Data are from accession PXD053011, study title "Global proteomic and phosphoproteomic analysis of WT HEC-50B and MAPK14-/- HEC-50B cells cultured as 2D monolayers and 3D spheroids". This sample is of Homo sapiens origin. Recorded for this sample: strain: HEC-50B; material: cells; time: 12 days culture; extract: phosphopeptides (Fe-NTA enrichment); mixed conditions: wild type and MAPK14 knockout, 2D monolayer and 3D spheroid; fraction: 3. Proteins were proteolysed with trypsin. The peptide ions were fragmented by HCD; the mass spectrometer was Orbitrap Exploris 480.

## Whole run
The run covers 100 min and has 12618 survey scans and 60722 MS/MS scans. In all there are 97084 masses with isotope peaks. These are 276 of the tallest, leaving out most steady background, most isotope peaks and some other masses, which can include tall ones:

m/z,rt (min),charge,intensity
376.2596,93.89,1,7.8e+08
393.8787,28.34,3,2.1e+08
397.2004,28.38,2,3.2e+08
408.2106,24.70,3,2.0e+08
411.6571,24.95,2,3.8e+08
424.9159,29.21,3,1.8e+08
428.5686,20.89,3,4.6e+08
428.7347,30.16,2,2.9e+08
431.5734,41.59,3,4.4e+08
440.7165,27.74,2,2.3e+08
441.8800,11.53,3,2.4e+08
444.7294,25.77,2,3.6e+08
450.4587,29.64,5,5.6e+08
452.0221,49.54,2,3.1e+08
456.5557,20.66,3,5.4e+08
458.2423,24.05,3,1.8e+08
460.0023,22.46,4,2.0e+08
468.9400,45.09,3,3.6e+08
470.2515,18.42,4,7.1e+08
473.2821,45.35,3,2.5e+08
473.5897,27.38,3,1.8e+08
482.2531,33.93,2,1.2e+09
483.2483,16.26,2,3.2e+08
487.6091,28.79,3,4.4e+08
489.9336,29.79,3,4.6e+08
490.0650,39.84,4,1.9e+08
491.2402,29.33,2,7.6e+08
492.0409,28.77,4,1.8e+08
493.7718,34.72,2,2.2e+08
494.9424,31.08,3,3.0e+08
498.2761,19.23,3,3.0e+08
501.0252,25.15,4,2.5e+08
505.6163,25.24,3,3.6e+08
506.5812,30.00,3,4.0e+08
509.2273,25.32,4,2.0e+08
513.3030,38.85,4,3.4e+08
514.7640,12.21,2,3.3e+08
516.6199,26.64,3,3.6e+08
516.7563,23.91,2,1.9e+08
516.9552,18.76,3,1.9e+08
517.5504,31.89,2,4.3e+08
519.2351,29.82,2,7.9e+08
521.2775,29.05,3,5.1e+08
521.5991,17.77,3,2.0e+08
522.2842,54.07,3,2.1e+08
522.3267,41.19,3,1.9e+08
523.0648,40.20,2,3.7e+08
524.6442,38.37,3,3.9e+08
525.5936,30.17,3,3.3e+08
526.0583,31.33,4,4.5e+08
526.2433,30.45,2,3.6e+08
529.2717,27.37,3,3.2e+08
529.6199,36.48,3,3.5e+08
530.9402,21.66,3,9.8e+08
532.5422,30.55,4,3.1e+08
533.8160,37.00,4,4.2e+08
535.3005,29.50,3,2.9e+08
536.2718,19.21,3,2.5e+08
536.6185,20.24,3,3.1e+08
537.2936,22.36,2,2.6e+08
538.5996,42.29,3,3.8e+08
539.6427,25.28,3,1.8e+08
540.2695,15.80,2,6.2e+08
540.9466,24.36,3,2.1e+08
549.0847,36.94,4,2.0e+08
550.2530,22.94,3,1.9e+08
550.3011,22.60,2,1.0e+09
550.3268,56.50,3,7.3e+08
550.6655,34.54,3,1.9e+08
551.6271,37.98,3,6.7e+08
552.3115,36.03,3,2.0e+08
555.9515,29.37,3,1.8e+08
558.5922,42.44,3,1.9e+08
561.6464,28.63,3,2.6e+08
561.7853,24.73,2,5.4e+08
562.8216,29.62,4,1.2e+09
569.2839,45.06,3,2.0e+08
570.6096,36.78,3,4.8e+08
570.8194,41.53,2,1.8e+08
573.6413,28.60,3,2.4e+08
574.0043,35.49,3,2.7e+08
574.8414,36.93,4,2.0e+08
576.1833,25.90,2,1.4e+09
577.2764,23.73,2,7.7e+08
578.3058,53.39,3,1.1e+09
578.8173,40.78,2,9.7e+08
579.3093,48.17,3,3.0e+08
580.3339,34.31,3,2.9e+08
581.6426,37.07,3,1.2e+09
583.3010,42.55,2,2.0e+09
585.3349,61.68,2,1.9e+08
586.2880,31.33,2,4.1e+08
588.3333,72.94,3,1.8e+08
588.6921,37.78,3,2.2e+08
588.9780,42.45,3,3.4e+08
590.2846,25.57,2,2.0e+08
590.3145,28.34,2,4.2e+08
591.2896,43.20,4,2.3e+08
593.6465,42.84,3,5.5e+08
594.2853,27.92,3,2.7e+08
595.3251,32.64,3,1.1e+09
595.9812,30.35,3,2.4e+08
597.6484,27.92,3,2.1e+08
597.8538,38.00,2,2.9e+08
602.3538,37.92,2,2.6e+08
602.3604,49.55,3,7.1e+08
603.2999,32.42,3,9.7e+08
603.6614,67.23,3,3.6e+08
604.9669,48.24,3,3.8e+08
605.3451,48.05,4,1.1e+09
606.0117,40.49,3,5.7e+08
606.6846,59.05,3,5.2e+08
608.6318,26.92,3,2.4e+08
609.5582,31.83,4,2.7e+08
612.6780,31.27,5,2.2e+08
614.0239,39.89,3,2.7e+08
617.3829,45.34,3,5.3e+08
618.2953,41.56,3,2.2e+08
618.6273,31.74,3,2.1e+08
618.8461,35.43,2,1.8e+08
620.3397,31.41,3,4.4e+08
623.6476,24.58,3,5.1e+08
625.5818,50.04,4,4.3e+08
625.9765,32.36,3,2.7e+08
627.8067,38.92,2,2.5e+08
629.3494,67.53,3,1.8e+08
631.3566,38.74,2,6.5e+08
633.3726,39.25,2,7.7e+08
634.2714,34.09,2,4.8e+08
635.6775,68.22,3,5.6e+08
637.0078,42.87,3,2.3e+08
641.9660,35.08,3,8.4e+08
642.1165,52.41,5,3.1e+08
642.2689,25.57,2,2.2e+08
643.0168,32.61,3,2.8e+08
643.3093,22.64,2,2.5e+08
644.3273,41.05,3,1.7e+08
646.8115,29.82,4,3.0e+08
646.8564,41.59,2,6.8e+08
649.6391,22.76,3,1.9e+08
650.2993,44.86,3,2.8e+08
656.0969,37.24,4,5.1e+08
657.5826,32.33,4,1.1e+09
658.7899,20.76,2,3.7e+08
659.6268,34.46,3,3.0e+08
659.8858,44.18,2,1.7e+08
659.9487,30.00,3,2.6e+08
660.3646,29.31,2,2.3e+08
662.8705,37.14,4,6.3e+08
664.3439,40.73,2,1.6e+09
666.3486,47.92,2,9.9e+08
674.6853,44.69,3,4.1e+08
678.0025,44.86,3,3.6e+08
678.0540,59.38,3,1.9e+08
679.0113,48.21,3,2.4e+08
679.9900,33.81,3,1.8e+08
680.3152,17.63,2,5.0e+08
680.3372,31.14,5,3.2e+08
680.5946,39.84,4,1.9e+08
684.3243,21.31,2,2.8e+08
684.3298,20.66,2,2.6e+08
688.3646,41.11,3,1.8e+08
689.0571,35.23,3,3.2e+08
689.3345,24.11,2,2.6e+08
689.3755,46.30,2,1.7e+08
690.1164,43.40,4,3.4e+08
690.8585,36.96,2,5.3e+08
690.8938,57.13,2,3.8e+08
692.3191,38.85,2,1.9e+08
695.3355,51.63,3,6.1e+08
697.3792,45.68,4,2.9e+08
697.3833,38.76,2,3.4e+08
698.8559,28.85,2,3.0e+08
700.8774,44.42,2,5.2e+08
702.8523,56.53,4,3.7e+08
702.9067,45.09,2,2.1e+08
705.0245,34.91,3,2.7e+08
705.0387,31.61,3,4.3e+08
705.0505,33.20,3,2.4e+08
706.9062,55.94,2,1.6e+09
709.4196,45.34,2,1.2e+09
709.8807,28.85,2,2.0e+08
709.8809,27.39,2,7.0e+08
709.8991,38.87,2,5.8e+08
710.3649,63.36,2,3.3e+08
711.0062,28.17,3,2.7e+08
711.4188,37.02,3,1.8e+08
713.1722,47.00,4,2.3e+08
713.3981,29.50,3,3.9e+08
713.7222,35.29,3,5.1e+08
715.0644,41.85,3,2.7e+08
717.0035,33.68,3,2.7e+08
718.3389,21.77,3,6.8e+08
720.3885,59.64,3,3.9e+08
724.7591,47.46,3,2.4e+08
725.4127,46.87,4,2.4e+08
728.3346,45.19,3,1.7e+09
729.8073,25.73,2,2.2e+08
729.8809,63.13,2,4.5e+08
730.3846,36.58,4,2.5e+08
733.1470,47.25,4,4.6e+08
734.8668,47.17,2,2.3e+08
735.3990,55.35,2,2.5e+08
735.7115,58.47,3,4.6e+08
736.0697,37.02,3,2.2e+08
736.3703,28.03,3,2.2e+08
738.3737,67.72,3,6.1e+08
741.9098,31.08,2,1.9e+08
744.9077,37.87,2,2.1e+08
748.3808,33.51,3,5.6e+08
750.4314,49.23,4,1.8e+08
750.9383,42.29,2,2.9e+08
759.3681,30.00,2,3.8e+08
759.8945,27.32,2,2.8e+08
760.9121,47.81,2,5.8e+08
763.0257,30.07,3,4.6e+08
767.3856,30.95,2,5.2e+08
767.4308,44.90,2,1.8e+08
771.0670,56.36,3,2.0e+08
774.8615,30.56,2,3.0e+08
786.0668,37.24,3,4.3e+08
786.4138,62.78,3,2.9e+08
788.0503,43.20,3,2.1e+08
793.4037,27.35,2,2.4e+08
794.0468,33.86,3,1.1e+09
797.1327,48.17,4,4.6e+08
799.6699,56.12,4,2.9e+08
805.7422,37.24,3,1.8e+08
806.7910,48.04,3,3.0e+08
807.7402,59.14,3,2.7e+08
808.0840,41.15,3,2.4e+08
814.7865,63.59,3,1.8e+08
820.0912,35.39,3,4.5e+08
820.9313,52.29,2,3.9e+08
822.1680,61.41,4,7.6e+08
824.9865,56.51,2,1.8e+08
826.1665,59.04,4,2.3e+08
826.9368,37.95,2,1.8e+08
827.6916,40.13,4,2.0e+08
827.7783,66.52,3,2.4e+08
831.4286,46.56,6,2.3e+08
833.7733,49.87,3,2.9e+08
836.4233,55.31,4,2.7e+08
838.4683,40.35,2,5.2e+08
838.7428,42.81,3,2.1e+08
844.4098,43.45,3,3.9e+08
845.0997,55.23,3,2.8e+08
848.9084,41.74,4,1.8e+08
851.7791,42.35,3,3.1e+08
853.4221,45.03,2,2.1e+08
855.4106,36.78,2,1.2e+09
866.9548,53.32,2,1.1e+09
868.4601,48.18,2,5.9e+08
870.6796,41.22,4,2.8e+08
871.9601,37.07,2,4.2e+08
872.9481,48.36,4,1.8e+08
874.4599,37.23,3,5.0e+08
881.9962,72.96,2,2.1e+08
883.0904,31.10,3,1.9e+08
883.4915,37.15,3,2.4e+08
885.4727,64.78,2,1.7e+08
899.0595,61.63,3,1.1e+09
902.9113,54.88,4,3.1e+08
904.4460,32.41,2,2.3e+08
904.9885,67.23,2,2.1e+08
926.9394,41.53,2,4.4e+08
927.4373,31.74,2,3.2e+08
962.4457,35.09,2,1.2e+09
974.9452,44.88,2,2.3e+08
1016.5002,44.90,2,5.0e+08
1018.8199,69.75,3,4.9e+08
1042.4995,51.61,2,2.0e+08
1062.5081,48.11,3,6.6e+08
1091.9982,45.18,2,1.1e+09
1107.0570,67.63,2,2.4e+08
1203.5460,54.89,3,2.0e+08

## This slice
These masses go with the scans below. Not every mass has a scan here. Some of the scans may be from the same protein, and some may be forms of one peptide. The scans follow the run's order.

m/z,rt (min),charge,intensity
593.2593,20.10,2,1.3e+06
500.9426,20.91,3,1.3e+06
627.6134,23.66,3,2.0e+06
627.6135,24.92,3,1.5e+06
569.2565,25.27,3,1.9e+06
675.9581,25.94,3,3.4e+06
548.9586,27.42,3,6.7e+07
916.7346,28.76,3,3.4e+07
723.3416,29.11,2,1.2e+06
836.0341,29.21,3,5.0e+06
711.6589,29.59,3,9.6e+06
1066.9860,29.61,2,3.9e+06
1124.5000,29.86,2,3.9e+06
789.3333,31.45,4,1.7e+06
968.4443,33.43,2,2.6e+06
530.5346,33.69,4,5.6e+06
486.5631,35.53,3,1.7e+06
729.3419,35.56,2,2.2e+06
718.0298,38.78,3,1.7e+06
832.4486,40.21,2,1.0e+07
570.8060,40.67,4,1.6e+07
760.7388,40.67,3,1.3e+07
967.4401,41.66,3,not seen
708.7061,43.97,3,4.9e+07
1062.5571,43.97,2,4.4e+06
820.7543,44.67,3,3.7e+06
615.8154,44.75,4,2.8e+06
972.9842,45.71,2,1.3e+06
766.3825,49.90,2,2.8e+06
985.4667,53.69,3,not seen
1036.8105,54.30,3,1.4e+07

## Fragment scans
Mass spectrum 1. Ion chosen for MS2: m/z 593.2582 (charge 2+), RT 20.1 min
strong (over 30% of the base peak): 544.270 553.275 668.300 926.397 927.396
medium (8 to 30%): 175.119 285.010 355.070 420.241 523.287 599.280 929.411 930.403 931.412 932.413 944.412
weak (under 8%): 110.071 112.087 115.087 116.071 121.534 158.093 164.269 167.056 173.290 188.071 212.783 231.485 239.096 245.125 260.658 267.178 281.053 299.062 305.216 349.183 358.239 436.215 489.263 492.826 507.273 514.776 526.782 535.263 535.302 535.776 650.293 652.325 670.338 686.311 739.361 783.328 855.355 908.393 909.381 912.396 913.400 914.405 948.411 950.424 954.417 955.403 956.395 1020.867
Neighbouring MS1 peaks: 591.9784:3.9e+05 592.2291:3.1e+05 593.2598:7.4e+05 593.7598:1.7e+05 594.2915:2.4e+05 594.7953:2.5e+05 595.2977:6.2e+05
Peptide call: [+304.2071]-DS[+79.9663]YSSSR
P(correct): 0.80
Runners-up: [+304.2071]-DSYS[+79.9663]SSR [0.15]
Localization is not certain.
Source protein: RNA-binding motif protein, X chromosome (RBMX, P38159) (or a close relative)
Marked peaks, assuming the first:
mz,ion
544.270,precursor-H3PO4++
668.300,y6-H3PO4
175.119,y1
420.241,b1
599.280,y5
245.125,y2-NH3
112.087,imm R-NH3
158.093,y1-NH3
489.263,b2-H3PO4
739.361,b4-H3PO4
436.215,y4
349.183,y3
305.216,whole tag
652.325,b3-H3PO4

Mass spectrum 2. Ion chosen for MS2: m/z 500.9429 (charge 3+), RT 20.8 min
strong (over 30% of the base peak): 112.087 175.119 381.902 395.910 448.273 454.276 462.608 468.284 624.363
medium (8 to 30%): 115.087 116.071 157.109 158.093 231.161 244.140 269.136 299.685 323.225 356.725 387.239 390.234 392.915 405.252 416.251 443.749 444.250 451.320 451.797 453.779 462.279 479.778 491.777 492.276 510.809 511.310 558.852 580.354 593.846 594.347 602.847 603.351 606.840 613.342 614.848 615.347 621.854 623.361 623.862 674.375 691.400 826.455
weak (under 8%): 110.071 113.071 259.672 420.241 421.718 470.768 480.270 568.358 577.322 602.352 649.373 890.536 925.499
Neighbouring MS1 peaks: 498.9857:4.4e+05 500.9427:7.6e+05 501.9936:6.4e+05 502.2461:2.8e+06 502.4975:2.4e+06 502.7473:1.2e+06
Peptide call: [+304.2071]-RGPPPPPRS[+79.9663]R
P(correct): 0.99
Source protein: RNA-binding motif protein, X chromosome (RBMX, P38159)
Marked peaks:
mz,ion
468.284,precursor-H3PO4+++
175.119,y1
112.087,imm R-NH3
405.252,b5++
299.685,b3-NH3++
594.347,y5-H3PO4
356.725,b4++
157.109,y1-H2O
244.140,y2-H3PO4
691.400,y6-H3PO4
158.093,y1-NH3
231.161,b1++
580.354,b8++
453.779,b6++
259.672,b2++

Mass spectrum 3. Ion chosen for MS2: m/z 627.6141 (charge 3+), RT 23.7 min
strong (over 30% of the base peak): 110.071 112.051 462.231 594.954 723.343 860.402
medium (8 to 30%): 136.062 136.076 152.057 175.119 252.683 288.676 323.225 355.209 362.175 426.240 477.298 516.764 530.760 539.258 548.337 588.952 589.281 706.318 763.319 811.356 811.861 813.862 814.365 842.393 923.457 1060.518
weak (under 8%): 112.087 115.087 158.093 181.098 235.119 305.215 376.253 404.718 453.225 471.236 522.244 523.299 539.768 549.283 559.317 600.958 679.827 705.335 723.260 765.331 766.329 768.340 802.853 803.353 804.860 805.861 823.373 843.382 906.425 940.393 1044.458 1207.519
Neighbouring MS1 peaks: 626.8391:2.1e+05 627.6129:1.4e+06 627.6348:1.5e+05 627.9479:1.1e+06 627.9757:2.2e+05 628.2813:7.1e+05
Peptide call: [+304.2071]-RDYS[+79.9663]DHPSGGSYR
P(correct): 0.99
Source protein: RNA-binding motif protein, X chromosome (RBMX, P38159) (or a close relative)
Marked peaks:
mz,ion
723.343,y7
462.231,b5-H3PO4++
860.402,y8
594.954,precursor-H3PO4+++
110.071,imm H
175.119,y1
530.760,b6-H3PO4++
362.175,y7++
539.258,y5
923.457,b5-H3PO4
288.676,b2++
763.319,b11-H2O++
706.318,y7-NH3
1060.518,b6-H3PO4
136.076,imm Y
842.393,y8-H2O
112.087,imm R-NH3
559.317,b2-NH3
305.215,whole tag
705.335,y7-H2O
404.718,b4-H3PO4++
1207.519,y11-H3PO4
158.093,y1-NH3
1044.458,y10-H3PO4
843.382,y8-NH3
235.119,int HP
679.827,b10-H3PO4++

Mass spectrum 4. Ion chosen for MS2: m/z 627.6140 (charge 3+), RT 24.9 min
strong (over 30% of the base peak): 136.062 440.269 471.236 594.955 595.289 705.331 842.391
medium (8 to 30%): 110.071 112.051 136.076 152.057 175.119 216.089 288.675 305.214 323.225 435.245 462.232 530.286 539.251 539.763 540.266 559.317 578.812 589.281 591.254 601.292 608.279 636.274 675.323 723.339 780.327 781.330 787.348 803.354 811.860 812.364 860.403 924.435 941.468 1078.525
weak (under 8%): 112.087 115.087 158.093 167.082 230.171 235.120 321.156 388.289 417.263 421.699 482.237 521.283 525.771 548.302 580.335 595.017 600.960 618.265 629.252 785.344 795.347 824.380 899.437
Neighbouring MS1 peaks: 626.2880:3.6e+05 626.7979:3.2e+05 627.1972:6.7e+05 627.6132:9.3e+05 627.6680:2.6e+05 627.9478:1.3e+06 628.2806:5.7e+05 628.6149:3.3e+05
Peptide call: [+304.2071]-RDYSDHPS[+79.9663]GGSYR
P(correct): 0.98
Source protein: RNA-binding motif protein, X chromosome (RBMX, P38159) (or a close relative)
Marked peaks:
mz,ion
471.236,b5++
705.331,y7-H3PO4
595.289,precursor-H3PO4+++ isotope
842.391,y8-H3PO4
594.955,precursor-H3PO4+++
110.071,imm H
175.119,y1
608.279,y6-H3PO4
941.468,b5
305.214,whole tag
540.266,b6++ isotope
136.076,imm Y
539.763,b6++
924.435,b5-NH3
723.339,b11-H3PO4++
288.675,b2++
462.232,b5-H2O++
1078.525,b6
559.317,b2-NH3
235.120,int HP
421.699,y8-H3PO4++
321.156,y2-NH3
112.087,imm R-NH3
158.093,y1-NH3
482.237,y4

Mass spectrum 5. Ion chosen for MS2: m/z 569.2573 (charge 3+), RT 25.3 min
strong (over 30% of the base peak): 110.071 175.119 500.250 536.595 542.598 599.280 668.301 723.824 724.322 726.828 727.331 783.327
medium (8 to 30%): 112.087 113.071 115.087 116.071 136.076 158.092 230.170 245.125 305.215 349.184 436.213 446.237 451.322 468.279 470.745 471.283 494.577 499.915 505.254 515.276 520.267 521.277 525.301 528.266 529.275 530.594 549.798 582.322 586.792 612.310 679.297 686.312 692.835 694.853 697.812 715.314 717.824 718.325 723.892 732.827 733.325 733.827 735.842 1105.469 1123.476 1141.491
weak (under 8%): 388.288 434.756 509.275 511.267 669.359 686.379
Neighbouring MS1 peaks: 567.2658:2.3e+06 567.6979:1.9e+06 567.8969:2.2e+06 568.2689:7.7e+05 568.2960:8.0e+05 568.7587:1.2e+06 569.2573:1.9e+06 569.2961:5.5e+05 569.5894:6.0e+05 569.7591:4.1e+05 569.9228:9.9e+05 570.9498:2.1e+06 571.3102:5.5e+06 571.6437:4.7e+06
Peptide call: [+304.2071]-YGGSRDS[+79.9663]YSSSR
P(correct): 0.99
Source protein: RNA-binding motif protein, X chromosome (RBMX, P38159) (or a close relative)
Marked peaks:
mz,ion
536.595,precursor-H3PO4+++
175.119,y1
783.327,y7-H3PO4
599.280,y5
668.301,y6-H3PO4
470.745,b6++
505.254,b7-H3PO4++
136.076,imm Y
158.092,y1-NH3
436.213,y4
112.087,imm R-NH3
305.215,whole tag
468.279,b1
582.322,b3
349.184,y3
245.125,y2-NH3
586.792,b8-H3PO4++
525.301,b2
679.297,b9++
669.359,b4

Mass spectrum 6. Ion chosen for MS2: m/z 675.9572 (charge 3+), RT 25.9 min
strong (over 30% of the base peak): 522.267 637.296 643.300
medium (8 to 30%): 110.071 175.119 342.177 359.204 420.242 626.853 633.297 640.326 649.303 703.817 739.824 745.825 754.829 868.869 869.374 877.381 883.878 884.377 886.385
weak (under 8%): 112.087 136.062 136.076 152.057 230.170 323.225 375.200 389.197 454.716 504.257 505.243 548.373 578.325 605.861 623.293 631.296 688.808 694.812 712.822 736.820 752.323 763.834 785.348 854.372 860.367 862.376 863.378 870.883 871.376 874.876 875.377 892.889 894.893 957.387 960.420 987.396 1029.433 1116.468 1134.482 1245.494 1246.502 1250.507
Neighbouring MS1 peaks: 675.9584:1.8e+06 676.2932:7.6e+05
Peptide call: [+304.2071]-DYGHS[+79.9663]SSRDDYPSR
P(correct): 0.45
Runners-up: [+304.2071]-DYGHSSS[+79.9663]RDDYPSR [0.30]; [+304.2071]-DYGHSS[+79.9663]SRDDYPSR [0.20]
Localization is not certain.
Source protein: RNA-binding motif protein, X chromosome (RBMX, P38159) (or a close relative)
Marked peaks, assuming the first:
mz,ion
522.267,y4
643.300,precursor-H3PO4+++
637.296,y5
703.817,b10-H3PO4++
754.829,y13-H3PO4++
175.119,y1
110.071,imm H
640.326,b3
420.242,b1
359.204,y3
342.177,y3-NH3
752.323,y6
112.087,imm R-NH3
389.197,b4++
504.257,y4-H2O
136.076,imm Y
505.243,y4-NH3
785.348,b11-H3PO4++
454.716,y7++

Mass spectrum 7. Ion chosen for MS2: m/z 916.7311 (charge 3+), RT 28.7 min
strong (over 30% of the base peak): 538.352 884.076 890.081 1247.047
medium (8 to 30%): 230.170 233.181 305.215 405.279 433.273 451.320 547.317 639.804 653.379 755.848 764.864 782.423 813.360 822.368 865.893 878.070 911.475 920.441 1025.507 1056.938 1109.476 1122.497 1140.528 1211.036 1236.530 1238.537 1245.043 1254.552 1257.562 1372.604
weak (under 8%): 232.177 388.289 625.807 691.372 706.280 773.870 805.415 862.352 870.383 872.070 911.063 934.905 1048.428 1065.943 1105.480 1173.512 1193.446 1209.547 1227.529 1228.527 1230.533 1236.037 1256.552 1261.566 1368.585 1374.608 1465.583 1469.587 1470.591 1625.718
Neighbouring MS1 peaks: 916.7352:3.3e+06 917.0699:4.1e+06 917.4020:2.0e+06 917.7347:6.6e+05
Peptide call: [+304.2071]-QNGSNDSDRYS[+79.9663]DNEEDSK[+304.2071]
P(correct): 0.99
Source protein: Lamina-associated polypeptide 2, isoforms beta/gamma (TMPO, P42167)
Marked peaks:
mz,ion
884.076,precursor-H3PO4+++
538.352,y2
920.441,b6
813.360,b12-H3PO4++
1025.507,y6
433.273,b1
1056.938,b16-H3PO4++
1122.497,b8
764.864,y10-H3PO4++
653.379,y3
865.893,y12-H3PO4++
755.848,b11-H3PO4++
305.215,whole tag
547.317,b2
639.804,b9++
451.320,y1
782.423,y4
1109.476,y17-H3PO4++
1140.528,y7
405.279,a1
1625.718,b12-H3PO4
870.383,b13-H3PO4++
1209.547,y8-H3PO4
911.063,precursor-NH3+++
691.372,b4
1470.591,y9
1105.480,b8-NH3
934.905,b14-H3PO4++
805.415,b5
1261.566,b9-NH3
1374.608,precursor++
862.352,b12++

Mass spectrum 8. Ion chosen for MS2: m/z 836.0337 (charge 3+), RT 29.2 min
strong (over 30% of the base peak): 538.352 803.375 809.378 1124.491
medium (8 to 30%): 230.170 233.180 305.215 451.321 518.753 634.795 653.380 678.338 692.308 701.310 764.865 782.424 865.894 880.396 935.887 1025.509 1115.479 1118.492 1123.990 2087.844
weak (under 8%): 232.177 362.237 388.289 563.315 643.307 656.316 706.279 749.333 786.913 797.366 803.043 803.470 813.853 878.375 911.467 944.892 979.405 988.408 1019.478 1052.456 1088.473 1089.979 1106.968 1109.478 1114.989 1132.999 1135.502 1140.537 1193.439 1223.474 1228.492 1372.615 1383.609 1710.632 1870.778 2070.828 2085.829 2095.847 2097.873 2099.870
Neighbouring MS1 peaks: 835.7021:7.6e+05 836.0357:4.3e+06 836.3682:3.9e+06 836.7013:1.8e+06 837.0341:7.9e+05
Compared with scan 7, the neutral mass is about 242.09 Da lighter. Recurring here: that scan's y1, y2, y3, y4, y6 and y7. Shifted by that mass, divided by the ion's charge: scan 7's b5 to 563.315 (b3 here), b6 to 678.338 (b4 here), b8 to 880.396 (b6 here), b9++ to 518.753 (b7++ here).
Peptide call: [+304.2071]-GSNDSDRYS[+79.9663]DNEEDSK[+304.2071]
P(correct): 0.99
Source protein: Lamina-associated polypeptide 2, isoforms beta/gamma (TMPO, P42167)
Marked peaks:
mz,ion
803.375,precursor-H3PO4+++
538.352,y2
678.338,b4
692.308,b10-H3PO4++
880.396,b6
1025.509,y6
634.795,b9-H3PO4++
935.887,b14-H3PO4++
518.753,b7++
764.865,y10-H3PO4++
653.380,y3
782.424,y4
451.321,y1
305.215,whole tag
865.894,y12-H3PO4++
813.853,y10++
911.467,y5
749.333,b11-H3PO4++
1383.609,b10-H3PO4
1140.537,y7
979.405,b15-H3PO4++
878.375,b13-H3PO4++
1372.615,y9-H3PO4
1019.478,b7-NH3
362.237,b1
563.315,b3
1870.778,b14-H3PO4

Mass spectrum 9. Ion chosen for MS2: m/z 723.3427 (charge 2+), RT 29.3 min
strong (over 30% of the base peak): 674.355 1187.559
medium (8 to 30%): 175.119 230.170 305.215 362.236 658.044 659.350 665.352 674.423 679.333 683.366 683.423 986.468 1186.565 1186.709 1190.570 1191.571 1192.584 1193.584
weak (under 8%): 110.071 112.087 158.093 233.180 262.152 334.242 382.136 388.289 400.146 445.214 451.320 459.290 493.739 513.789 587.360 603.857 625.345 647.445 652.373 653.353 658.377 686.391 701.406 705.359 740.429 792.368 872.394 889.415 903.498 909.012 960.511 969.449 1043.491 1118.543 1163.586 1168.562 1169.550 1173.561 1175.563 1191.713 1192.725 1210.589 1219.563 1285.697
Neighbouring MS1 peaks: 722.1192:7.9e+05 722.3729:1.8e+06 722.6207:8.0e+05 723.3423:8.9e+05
Peptide call: [+304.2071]-GPPPSYGGS[+79.9663]SR
P(correct): 0.90
Runners-up: [+304.2071]-GPPPSYGGSS[+79.9663]R [0.05]
Localization is not certain.
Source protein: RNA-binding motif protein, X chromosome (RBMX, P38159) (or a close relative)
Marked peaks, assuming the first:
mz,ion
674.355,precursor-H3PO4++
362.236,b1
986.468,y10-H3PO4
175.119,y1
305.215,whole tag
889.415,y9-H3PO4
262.152,y2
445.214,y5-H3PO4
792.368,y8-H3PO4
493.739,y10-H3PO4++
459.290,b2
903.498,b6
740.429,b5
158.093,y1-NH3
112.087,imm R-NH3
334.242,a1
960.511,b7

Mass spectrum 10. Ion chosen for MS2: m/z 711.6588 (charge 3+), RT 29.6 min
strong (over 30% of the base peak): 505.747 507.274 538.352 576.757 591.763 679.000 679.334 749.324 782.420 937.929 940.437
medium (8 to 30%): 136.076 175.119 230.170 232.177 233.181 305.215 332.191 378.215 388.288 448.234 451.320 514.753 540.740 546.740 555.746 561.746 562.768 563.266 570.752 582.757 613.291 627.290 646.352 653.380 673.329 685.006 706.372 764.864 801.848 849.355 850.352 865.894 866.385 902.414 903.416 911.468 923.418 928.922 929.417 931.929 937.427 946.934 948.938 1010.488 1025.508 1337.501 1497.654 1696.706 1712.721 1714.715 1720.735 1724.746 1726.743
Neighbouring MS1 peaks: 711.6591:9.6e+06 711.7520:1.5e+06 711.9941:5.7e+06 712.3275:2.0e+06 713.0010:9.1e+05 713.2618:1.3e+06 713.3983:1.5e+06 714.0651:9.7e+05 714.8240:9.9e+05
Relative to scan 8, this peptide measures about 373.12 Da lighter. Recurring here: that scan's y1, y2, y3, y4, y5 and y6. Shifted by that mass, divided by the ion's charge: scan 8's b6 to 507.274 (b2 here), b7++ to 332.191 (b3++ here).
Peptide call: [+304.2071]-SDRYS[+79.9663]DNEEDSK[+304.2071]
P(correct): 0.99
Source protein: Lamina-associated polypeptide 2, isoforms beta/gamma (TMPO, P42167)
Marked peaks:
mz,ion
679.334,precursor-H3PO4+++ isotope
679.000,precursor-H3PO4+++
538.352,y2
505.747,b6-H3PO4++
507.274,b2
749.324,b10-H3PO4++
782.420,y4
653.380,y3
451.320,y1
448.234,b5-H3PO4++
1025.508,y6
305.215,whole tag
332.191,b3++
1010.488,b6-H3PO4
646.352,b3-NH3
1497.654,b10-H3PO4
627.290,b8-H3PO4++
563.266,b7-H3PO4++ isotope
136.076,imm Y
562.768,b7-H3PO4++
911.468,y5
764.864,y10-H3PO4++

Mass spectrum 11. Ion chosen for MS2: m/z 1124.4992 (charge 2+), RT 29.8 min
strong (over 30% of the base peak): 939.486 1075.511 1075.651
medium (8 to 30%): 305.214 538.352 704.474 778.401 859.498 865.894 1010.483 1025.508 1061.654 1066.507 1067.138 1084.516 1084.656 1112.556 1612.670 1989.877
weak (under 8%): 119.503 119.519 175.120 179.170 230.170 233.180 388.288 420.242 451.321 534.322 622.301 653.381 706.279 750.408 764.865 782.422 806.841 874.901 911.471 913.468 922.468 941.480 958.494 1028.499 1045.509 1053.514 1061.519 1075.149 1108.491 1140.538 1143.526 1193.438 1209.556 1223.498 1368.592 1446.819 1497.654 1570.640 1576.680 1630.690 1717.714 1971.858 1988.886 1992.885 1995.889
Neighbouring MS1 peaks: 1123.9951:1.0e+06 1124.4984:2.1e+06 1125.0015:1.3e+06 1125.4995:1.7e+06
Compared with scan 10, the neutral mass is about 115.03 Da heavier. Recurring here: that scan's y1, y2, y3, y4, y5 and y6. Moved by the same mass: scan 10's b2 to 622.301 (b3 here).
Peptide call: [+304.2071]-DSDRYS[+79.9663]DNEEDSK[+304.2071]
P(correct): 0.99
Source protein: Lamina-associated polypeptide 2, isoforms beta/gamma (TMPO, P42167)
Marked peaks:
mz,ion
1075.511,precursor-H3PO4++
538.352,y2
1612.670,b11-H3PO4
865.894,y12-H3PO4++
1025.508,y6
1010.483,b6-H3PO4
305.214,whole tag
778.401,b4
451.321,y1
764.865,y10-H3PO4++
653.381,y3
420.242,b1
622.301,b3
1368.592,b9-H3PO4
806.841,b11-H3PO4++
782.422,y4
1140.538,y7
1223.498,b7
1497.654,b10-H3PO4
1209.556,y8-H3PO4
911.471,y5
750.408,a4

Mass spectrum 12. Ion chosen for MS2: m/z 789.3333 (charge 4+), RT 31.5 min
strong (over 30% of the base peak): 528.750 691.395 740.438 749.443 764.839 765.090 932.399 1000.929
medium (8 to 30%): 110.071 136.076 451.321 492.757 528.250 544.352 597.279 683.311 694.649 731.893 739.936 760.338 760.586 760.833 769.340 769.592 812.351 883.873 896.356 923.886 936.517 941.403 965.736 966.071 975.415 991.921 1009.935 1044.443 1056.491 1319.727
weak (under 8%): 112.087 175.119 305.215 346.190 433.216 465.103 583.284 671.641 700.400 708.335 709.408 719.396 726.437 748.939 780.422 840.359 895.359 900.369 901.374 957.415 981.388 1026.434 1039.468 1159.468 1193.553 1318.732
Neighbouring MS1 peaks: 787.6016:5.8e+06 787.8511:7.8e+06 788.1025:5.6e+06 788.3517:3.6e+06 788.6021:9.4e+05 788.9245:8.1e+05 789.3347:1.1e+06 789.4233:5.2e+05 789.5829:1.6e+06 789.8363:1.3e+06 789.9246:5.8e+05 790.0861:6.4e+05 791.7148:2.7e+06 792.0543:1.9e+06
Peptide call: [+304.2071]-DRDYSDHPSGGSYRDS[+79.9663]YESYGNSR
P(correct): 0.95
Source protein: RNA-binding motif protein, X chromosome (RBMX, P38159) (or a close relative)
Marked peaks:
mz,ion
528.750,b6++
764.839,precursor-H3PO4++++
765.090,precursor-H3PO4++++ isotope
1000.929,y18-H3PO4++
932.399,y17-H3PO4++
683.311,y6
597.279,b7++
883.873,y16-H3PO4++
975.415,y8
110.071,imm H
1044.443,y9-H3PO4
1056.491,b6
812.351,y7
136.076,imm Y
175.119,y1
1193.553,b7
305.215,whole tag
1159.468,y10-H3PO4
957.415,y8-H2O
1039.468,b6-NH3
433.216,y4
346.190,b3++
981.388,y17++
671.641,b15+++
112.087,imm R-NH3
840.359,y15-H3PO4++

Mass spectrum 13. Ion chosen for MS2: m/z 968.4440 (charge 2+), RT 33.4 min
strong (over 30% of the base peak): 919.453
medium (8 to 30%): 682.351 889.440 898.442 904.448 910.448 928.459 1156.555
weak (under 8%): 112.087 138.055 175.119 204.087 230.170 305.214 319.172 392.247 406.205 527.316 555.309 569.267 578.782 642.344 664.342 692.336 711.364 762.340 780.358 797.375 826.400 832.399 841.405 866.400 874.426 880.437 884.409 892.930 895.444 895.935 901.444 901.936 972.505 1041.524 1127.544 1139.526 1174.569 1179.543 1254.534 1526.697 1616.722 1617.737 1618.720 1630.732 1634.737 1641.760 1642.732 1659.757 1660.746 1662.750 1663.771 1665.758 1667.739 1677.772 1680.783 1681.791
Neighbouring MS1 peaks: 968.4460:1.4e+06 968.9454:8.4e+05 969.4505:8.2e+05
Peptide call: [+304.2071]-SYSS[+79.9663]SRSDLYSSGR
P(correct): 0.70
Runners-up: [+304.2071]-SYSSSRS[+79.9663]DLYSSGR [0.20]; [+304.2071]-SYSSS[+79.9663]RSDLYSSGR [0.05]
Localization is not certain.
Source protein: RNA-binding motif protein, X chromosome (RBMX, P38159)
Marked peaks, assuming the first:
mz,ion
919.453,precursor-H3PO4++
682.351,y6
1156.555,b8-H3PO4
175.119,y1
392.247,b1
797.375,y7
1663.771,b13-H3PO4
866.400,y8-H2O
569.267,y5
711.364,b4-H3PO4
555.309,b2
406.205,y4
884.409,y8
112.087,imm R-NH3
319.172,y3
1041.524,b7-H3PO4
832.399,b13-H3PO4++
305.214,whole tag
664.342,y6-H2O
527.316,a2
780.358,y7-NH3
1127.544,y10
1254.534,b8
642.344,b3
578.782,b8-H3PO4++

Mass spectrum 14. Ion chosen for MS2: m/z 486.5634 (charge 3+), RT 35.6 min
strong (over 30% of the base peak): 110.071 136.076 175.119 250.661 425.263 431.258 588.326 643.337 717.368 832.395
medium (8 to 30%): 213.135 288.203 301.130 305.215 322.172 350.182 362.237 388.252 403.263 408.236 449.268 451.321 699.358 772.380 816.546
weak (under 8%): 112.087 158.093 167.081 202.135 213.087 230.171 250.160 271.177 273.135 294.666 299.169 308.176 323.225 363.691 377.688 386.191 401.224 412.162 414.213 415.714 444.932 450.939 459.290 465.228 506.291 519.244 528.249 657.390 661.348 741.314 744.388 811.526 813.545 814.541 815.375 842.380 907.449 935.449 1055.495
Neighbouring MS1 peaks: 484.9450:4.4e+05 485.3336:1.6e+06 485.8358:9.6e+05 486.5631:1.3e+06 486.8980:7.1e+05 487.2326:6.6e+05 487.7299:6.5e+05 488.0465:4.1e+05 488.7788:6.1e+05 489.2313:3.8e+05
Peptide call: [+304.2071]-GS[+79.9663]PDEYHLR
P(correct): 0.99
Source protein: E3 ubiquitin-protein ligase RNF168 (RNF168, Q8IYW5)
Marked peaks:
mz,ion
431.258,b2-H3PO4
425.263,y3
588.326,y4
175.119,y1
110.071,imm H
136.076,imm Y
643.337,b4-H3PO4
717.368,y5
832.395,y6
288.203,y2
213.135,y3++
305.215,whole tag
772.380,b5-H3PO4
699.358,y5-H2O
301.130,int YH
362.237,b1
350.182,y5-H2O++
408.236,y3-NH3
294.666,y4++
741.314,b4
414.213,int YHL
158.093,y1-NH3
213.087,int PD
465.228,y7++
935.449,b6-H3PO4
112.087,imm R-NH3
273.135,int YH-CO
271.177,y2-NH3
815.375,y6-NH3

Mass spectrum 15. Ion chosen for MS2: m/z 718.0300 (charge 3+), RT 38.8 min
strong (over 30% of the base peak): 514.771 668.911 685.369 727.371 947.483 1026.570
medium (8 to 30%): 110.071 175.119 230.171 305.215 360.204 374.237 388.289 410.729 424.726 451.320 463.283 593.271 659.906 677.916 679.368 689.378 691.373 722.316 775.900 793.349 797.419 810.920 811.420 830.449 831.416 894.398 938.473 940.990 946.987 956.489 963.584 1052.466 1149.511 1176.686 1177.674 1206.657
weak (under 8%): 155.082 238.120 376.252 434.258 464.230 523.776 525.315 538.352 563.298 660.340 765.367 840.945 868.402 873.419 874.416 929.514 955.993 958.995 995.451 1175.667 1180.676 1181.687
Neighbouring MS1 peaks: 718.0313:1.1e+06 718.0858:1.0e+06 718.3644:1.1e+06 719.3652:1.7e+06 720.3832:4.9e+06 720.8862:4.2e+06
Peptide call: [+304.2071]-EEREPT[+79.9663]PVLGSGAAAAGR
P(correct): 0.99
Source protein: Lamina-associated polypeptide 2, isoforms beta/gamma (TMPO, P42167)
Marked peaks:
mz,ion
514.771,b6-H3PO4++
1026.570,y12
685.369,precursor-H3PO4+++
830.449,y10
175.119,y1
811.420,y17-H3PO4++ isotope
1206.657,y14-H3PO4
305.215,whole tag
810.920,y17-H3PO4++
831.416,b4-NH3
360.204,b3++
424.726,b4++
660.340,y8
434.258,b1
563.298,b2
840.945,b14-H3PO4++
929.514,y11

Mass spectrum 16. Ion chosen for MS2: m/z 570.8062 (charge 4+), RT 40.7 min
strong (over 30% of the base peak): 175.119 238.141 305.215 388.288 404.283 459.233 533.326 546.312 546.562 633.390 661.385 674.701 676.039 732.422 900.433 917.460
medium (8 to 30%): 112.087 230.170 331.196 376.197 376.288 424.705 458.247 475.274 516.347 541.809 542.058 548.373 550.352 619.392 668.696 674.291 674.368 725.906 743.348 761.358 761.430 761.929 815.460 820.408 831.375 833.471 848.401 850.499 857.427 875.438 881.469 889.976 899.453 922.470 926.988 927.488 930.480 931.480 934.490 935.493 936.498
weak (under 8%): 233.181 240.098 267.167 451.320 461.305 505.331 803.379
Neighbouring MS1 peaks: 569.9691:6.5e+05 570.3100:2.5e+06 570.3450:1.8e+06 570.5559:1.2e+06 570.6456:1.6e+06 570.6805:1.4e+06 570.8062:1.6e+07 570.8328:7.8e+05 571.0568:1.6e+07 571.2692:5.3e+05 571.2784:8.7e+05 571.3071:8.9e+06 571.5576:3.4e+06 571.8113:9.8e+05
Peptide call: [+304.2071]-VEQATK[+304.2071]PS[+79.9663]FESGRR
P(correct): 0.99
Source protein: RNA-binding motif protein, X chromosome (RBMX, P38159)
Marked peaks:
mz,ion
546.562,precursor-H3PO4++++ isotope
546.312,precursor-H3PO4++++
533.326,b2
175.119,y1
404.283,b1
917.460,y8-H3PO4
305.215,whole tag
661.385,b3
633.390,b6++
459.233,y8-H3PO4++
732.422,b4
238.141,y4++
475.274,y4
833.471,b5
112.087,imm R-NH3
725.906,y10-H3PO4++
889.976,y13-H3PO4++
376.288,a1
376.197,y6++
815.460,b5-H2O
458.247,y4-NH3
761.929,y11-H3PO4++ isotope
820.408,y7-H3PO4
761.430,y11-H3PO4++
505.331,a2

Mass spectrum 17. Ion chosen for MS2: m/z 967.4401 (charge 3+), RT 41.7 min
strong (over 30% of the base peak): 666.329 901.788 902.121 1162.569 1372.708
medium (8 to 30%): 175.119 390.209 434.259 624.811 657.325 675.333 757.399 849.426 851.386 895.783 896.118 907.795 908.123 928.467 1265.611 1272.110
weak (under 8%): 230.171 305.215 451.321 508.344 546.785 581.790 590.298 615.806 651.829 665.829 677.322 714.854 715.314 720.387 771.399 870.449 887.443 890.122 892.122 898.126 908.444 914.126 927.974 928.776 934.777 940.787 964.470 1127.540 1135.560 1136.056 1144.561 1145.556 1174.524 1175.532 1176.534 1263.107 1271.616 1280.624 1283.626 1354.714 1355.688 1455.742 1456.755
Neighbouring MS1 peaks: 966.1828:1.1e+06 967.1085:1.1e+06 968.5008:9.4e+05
Peptide call: [+304.2071]-EQGTESRSS[+79.9663]T[+79.9663]PLPTISSSAENTR as its M+1 isotope
P(correct): 0.45
Runners-up: [+304.2071]-EQGTESRS[+79.9663]ST[+79.9663]PLPTISSSAENTR as its M+1 isotope [0.45]; [+304.2071]-EQGTES[+79.9663]RSST[+79.9663]PLPTISSSAENTR as its M+1 isotope [0.10]
Localization is not certain.
Source protein: Lamina-associated polypeptide 2, isoforms beta/gamma (TMPO, P42167)
Marked peaks, assuming the first:
mz,ion
1372.708,y13
1162.569,y11
624.811,b9-H3PO4++
851.386,y8
849.426,b5
175.119,y1
390.209,y3
434.259,b1
546.785,b7++
1145.556,y11-NH3
1355.688,y13-NH3
581.790,y11++
305.215,whole tag
1456.755,y14-H3PO4 isotope
1455.742,y14-H3PO4
1144.561,y11-H2O
720.387,b4
677.322,y6
715.314,b10-H3PO4++
964.470,y9

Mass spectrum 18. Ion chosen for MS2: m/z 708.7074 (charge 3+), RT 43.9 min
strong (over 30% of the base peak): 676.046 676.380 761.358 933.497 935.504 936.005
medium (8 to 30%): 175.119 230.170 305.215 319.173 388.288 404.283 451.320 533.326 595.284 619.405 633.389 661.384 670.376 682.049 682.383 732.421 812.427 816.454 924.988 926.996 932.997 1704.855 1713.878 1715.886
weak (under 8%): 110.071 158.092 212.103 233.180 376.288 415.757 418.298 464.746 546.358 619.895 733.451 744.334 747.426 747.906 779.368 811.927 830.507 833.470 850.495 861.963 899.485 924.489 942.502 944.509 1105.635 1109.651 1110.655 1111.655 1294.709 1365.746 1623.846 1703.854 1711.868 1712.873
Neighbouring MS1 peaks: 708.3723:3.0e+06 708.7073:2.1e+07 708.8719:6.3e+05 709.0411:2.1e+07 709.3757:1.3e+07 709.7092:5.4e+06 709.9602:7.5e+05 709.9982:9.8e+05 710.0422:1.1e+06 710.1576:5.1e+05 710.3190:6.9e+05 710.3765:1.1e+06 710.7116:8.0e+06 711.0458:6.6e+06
Compared with scan 16, this peptide measures about 156.10 Da lighter. Shared peaks include that scan's b1, b2, b3, b4, b5, b6++ and y1. Moved by the same mass: scan 16's y4 to 319.173 (y3 here).
Peptide call: [+304.2071]-VEQATK[+304.2071]PS[+79.9663]FESGR
P(correct): 0.99
Source protein: RNA-binding motif protein, X chromosome (RBMX, P38159)
Marked peaks:
mz,ion
676.380,precursor-H3PO4+++ isotope
761.358,y7-H3PO4
676.046,precursor-H3PO4+++
633.389,b6++
319.173,y3
404.283,b1
305.215,whole tag
533.326,b2
661.384,b3
595.284,y5
732.421,b4
175.119,y1
812.427,y12-H3PO4++ isotope
376.288,a1
833.470,b5
811.927,y12-H3PO4++
733.451,int QATK[+304.2071]
1294.709,y9-H3PO4
158.092,y1-NH3
1365.746,y10-H3PO4

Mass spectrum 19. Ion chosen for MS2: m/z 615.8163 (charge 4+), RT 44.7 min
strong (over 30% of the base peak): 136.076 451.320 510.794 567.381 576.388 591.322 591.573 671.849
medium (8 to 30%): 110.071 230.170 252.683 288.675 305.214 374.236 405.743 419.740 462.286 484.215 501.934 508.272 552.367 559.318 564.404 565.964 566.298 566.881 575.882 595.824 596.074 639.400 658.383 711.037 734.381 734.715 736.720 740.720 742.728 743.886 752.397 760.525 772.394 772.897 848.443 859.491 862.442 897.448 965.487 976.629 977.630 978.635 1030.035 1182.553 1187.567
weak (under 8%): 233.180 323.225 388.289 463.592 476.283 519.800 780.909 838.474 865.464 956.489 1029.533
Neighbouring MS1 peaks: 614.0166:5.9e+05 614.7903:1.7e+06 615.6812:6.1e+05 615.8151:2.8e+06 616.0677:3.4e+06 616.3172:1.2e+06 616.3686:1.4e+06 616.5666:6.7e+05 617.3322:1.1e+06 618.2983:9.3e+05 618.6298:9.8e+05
Peptide call: [+304.2071]-RDVYLS[+79.9663]PRDDGYSTK[+304.2071]
P(correct): 0.99
Source protein: RNA-binding motif protein, X chromosome (RBMX, P38159) (or a close relative)
Marked peaks:
mz,ion
510.794,b6-H3PO4++
451.320,y1
671.849,y9++
591.573,precursor-H3PO4++++ isotope
136.076,imm Y
591.322,precursor-H3PO4++++
288.675,b2++
552.367,y2
639.400,y3
305.214,whole tag
559.318,b2-NH3
752.397,b10-H3PO4++
859.491,y5
658.383,b3-NH3
484.215,int PRDD
419.740,b4++
862.442,b12-H3PO4++
476.283,b5++
838.474,b4
780.909,b11-H3PO4++

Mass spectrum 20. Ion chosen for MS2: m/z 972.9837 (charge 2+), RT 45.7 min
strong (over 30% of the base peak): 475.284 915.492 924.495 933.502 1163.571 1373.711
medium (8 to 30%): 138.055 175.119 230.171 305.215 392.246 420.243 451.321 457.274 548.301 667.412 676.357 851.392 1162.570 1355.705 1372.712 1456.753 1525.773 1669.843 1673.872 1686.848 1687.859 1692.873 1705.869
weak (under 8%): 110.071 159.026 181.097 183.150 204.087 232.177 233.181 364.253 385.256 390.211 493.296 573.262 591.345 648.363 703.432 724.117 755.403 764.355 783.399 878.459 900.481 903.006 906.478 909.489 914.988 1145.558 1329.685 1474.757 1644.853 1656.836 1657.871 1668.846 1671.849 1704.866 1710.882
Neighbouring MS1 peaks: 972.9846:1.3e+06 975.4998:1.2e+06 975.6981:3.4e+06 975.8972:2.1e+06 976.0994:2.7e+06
Peptide call: [+304.2071]-ST[+79.9663]PLPTISSSAENTR
P(correct): 0.98
Source protein: Lamina-associated polypeptide 2, isoforms beta/gamma (TMPO, P42167)
Marked peaks:
mz,ion
475.284,b2-H3PO4
305.215,whole tag
1372.712,y13
1162.570,y11
392.246,b1
175.119,y1
851.392,y8
390.211,y3
783.399,b4
573.262,b2
764.355,y7
364.253,a1
755.403,a4

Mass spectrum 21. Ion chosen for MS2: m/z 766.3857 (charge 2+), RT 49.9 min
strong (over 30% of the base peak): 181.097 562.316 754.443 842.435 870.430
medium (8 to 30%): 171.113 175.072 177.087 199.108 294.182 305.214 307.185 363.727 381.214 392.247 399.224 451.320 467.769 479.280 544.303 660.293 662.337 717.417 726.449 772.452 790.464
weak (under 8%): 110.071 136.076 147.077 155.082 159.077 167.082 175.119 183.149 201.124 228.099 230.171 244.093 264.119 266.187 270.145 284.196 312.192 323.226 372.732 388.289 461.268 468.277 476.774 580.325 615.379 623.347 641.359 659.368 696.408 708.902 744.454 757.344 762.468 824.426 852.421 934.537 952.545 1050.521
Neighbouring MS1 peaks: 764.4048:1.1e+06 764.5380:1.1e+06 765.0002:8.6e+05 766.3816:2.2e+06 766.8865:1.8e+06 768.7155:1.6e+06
Peptide call: [+304.2071]-SST[+79.9663]PLPTISSSA
P(correct): 0.95
Source protein: Lamina-associated polypeptide 2, isoforms beta/gamma (TMPO, P42167)
Marked peaks:
mz,ion
562.316,b3-H3PO4
870.430,b5
842.435,a5
660.293,b3
772.452,b5-H3PO4
392.247,b1
177.087,y2
294.182,int LPT-H2O
305.214,whole tag
399.224,int PTIS
662.337,y7
479.280,b2
159.077,y2-H2O
659.368,b4-H3PO4
312.192,int LPT
757.344,b4
1050.521,b7-H2O
264.119,y3
852.421,b5-H2O
461.268,b2-H2O

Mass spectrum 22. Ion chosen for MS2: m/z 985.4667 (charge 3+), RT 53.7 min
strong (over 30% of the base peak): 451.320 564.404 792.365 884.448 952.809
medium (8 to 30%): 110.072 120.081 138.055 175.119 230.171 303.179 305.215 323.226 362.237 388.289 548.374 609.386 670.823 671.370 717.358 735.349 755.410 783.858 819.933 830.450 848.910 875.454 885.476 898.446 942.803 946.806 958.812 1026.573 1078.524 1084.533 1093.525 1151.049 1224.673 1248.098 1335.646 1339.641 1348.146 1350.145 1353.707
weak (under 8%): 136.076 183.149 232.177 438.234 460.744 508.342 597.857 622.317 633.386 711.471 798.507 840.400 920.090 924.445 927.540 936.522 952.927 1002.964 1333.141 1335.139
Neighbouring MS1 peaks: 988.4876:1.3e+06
Relative to scan 15, this peptide measures about 802.31 Da heavier. Shared peaks include that scan's y1, y10 and y12.
Peptide call: [+304.2071]-GPPDFS[+79.9663]SDEEREPTPVLGSGAAAAGR
P(correct): 0.65
Runners-up: [+304.2071]-GPPDFSS[+79.9663]DEEREPTPVLGSGAAAAGR [0.30]
Localization is not certain.
Source protein: Lamina-associated polypeptide 2, isoforms beta/gamma (TMPO, P42167)
Marked peaks, assuming the first:
mz,ion
952.809,precursor-H3PO4+++
884.448,y18++
1093.525,y22-H3PO4++
305.215,whole tag
1224.673,y14
671.370,b4
1026.573,y12
362.237,b1
819.933,y17++
755.410,y16++
120.081,imm F
175.119,y1
303.179,y3
830.450,y10
875.454,y18-H2O++
1248.098,y25-H3PO4++
1151.049,y23-H3PO4++
1353.707,y15

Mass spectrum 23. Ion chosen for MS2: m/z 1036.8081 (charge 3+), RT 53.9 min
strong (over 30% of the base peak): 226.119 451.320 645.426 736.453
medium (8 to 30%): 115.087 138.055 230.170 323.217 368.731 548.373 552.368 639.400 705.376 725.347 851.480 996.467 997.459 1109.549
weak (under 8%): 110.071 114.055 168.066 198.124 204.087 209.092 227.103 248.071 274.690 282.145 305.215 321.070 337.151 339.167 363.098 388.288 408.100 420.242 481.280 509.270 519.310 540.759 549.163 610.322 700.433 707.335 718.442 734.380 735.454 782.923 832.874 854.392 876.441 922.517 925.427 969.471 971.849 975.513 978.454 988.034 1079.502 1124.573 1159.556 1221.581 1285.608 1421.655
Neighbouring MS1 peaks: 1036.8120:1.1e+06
Peptide call: [+304.2071]-DVADGNVS[+79.9663]DFDNEEEEQSVPPK[+304.2071]
P(correct): 0.80
Runners-up: [+304.2071]-DVADGNVSDFDNEEEEQS[+79.9663]VPPK[+304.2071] [0.10]
Localization is not certain.
Source protein: TELO2-interacting protein 1 homolog (TTI1, O43156)
Marked peaks, assuming the first:
mz,ion
645.426,y3
451.320,y1
548.373,y2
323.217,y3++
705.376,b4
876.441,b6
305.215,whole tag
519.310,b2
975.513,b7
1159.556,b9-H3PO4
420.242,b1
1421.655,b11-H3PO4
274.690,y2++

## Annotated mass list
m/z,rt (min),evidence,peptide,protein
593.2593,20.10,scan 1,[+304.2071]-DS[+79.9663]YSSSR (site uncertain),RBMX (or a close relative)
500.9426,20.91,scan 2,[+304.2071]-RGPPPPPRS[+79.9663]R,RBMX
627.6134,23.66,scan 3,[+304.2071]-RDYS[+79.9663]DHPSGGSYR,RBMX (or a close relative)
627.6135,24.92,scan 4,[+304.2071]-RDYSDHPS[+79.9663]GGSYR,RBMX (or a close relative)
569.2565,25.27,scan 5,[+304.2071]-YGGSRDS[+79.9663]YSSSR,RBMX (or a close relative)
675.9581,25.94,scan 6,[+304.2071]-DYGHS[+79.9663]SSRDDYPSR (site uncertain),RBMX (or a close relative)
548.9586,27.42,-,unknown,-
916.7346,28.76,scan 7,[+304.2071]-QNGSNDSDRYS[+79.9663]DNEEDSK[+304.2071],TMPO
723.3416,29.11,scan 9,[+304.2071]-GPPPSYGGS[+79.9663]SR (site uncertain),RBMX (or a close relative)
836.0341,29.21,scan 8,[+304.2071]-GSNDSDRYS[+79.9663]DNEEDSK[+304.2071],TMPO
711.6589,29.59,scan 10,[+304.2071]-SDRYS[+79.9663]DNEEDSK[+304.2071],TMPO
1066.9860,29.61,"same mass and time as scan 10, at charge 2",[+304.2071]-SDRYS[+79.9663]DNEEDSK[+304.2071],TMPO
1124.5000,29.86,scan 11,[+304.2071]-DSDRYS[+79.9663]DNEEDSK[+304.2071],TMPO
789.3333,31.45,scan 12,[+304.2071]-DRDYSDHPSGGSYRDS[+79.9663]YESYGNSR,RBMX (or a close relative)
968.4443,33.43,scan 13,[+304.2071]-SYSS[+79.9663]SRSDLYSSGR (site uncertain),RBMX
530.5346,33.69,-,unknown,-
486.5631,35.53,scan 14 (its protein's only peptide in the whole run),[+304.2071]-GS[+79.9663]PDEYHLR,RNF168 (rests on one peptide)
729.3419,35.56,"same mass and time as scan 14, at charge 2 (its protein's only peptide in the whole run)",[+304.2071]-GS[+79.9663]PDEYHLR,RNF168 (rests on one peptide)
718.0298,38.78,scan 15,[+304.2071]-EEREPT[+79.9663]PVLGSGAAAAGR,TMPO
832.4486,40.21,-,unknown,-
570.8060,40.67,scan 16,[+304.2071]-VEQATK[+304.2071]PS[+79.9663]FESGRR,RBMX
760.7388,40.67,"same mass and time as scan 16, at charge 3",[+304.2071]-VEQATK[+304.2071]PS[+79.9663]FESGRR,RBMX
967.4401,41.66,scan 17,[+304.2071]-EQGTESRSS[+79.9663]T[+79.9663]PLPTISSSAENTR as its M+1 isotope (site uncertain),TMPO
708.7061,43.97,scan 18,[+304.2071]-VEQATK[+304.2071]PS[+79.9663]FESGR,RBMX
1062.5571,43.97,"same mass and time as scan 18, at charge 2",[+304.2071]-VEQATK[+304.2071]PS[+79.9663]FESGR,RBMX
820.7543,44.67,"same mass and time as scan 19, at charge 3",[+304.2071]-RDVYLS[+79.9663]PRDDGYSTK[+304.2071],RBMX (or a close relative)
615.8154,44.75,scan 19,[+304.2071]-RDVYLS[+79.9663]PRDDGYSTK[+304.2071],RBMX (or a close relative)
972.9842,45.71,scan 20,[+304.2071]-ST[+79.9663]PLPTISSSAENTR,TMPO
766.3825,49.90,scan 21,[+304.2071]-SST[+79.9663]PLPTISSSA,TMPO
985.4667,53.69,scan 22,[+304.2071]-GPPDFS[+79.9663]SDEEREPTPVLGSGAAAAGR (site uncertain),TMPO
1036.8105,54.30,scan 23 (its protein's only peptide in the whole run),[+304.2071]-DVADGNVS[+79.9663]DFDNEEEEQSVPPK[+304.2071] (site uncertain),TTI1 (rests on one peptide)

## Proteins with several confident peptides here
- Scans 1, 2, 3, 4, 5, 6, 9, 12, 13, 16, 18 and 19: 11 peptides of RNA-binding motif protein, X chromosome (RBMX, P38159). These scans cover residues 81-103, 203-217, 245-258, 269-292, 299-309 and 320-339 of its 391 residues. 7 of the peptides could also come from a close relative.
- Scans 7, 8, 10, 11, 15, 17, 20, 21 and 22: 9 peptides of Lamina-associated polypeptide 2, isoforms beta/gamma (TMPO, P42167). These scans cover residues 61-86 and 151-191 of its 454 residues.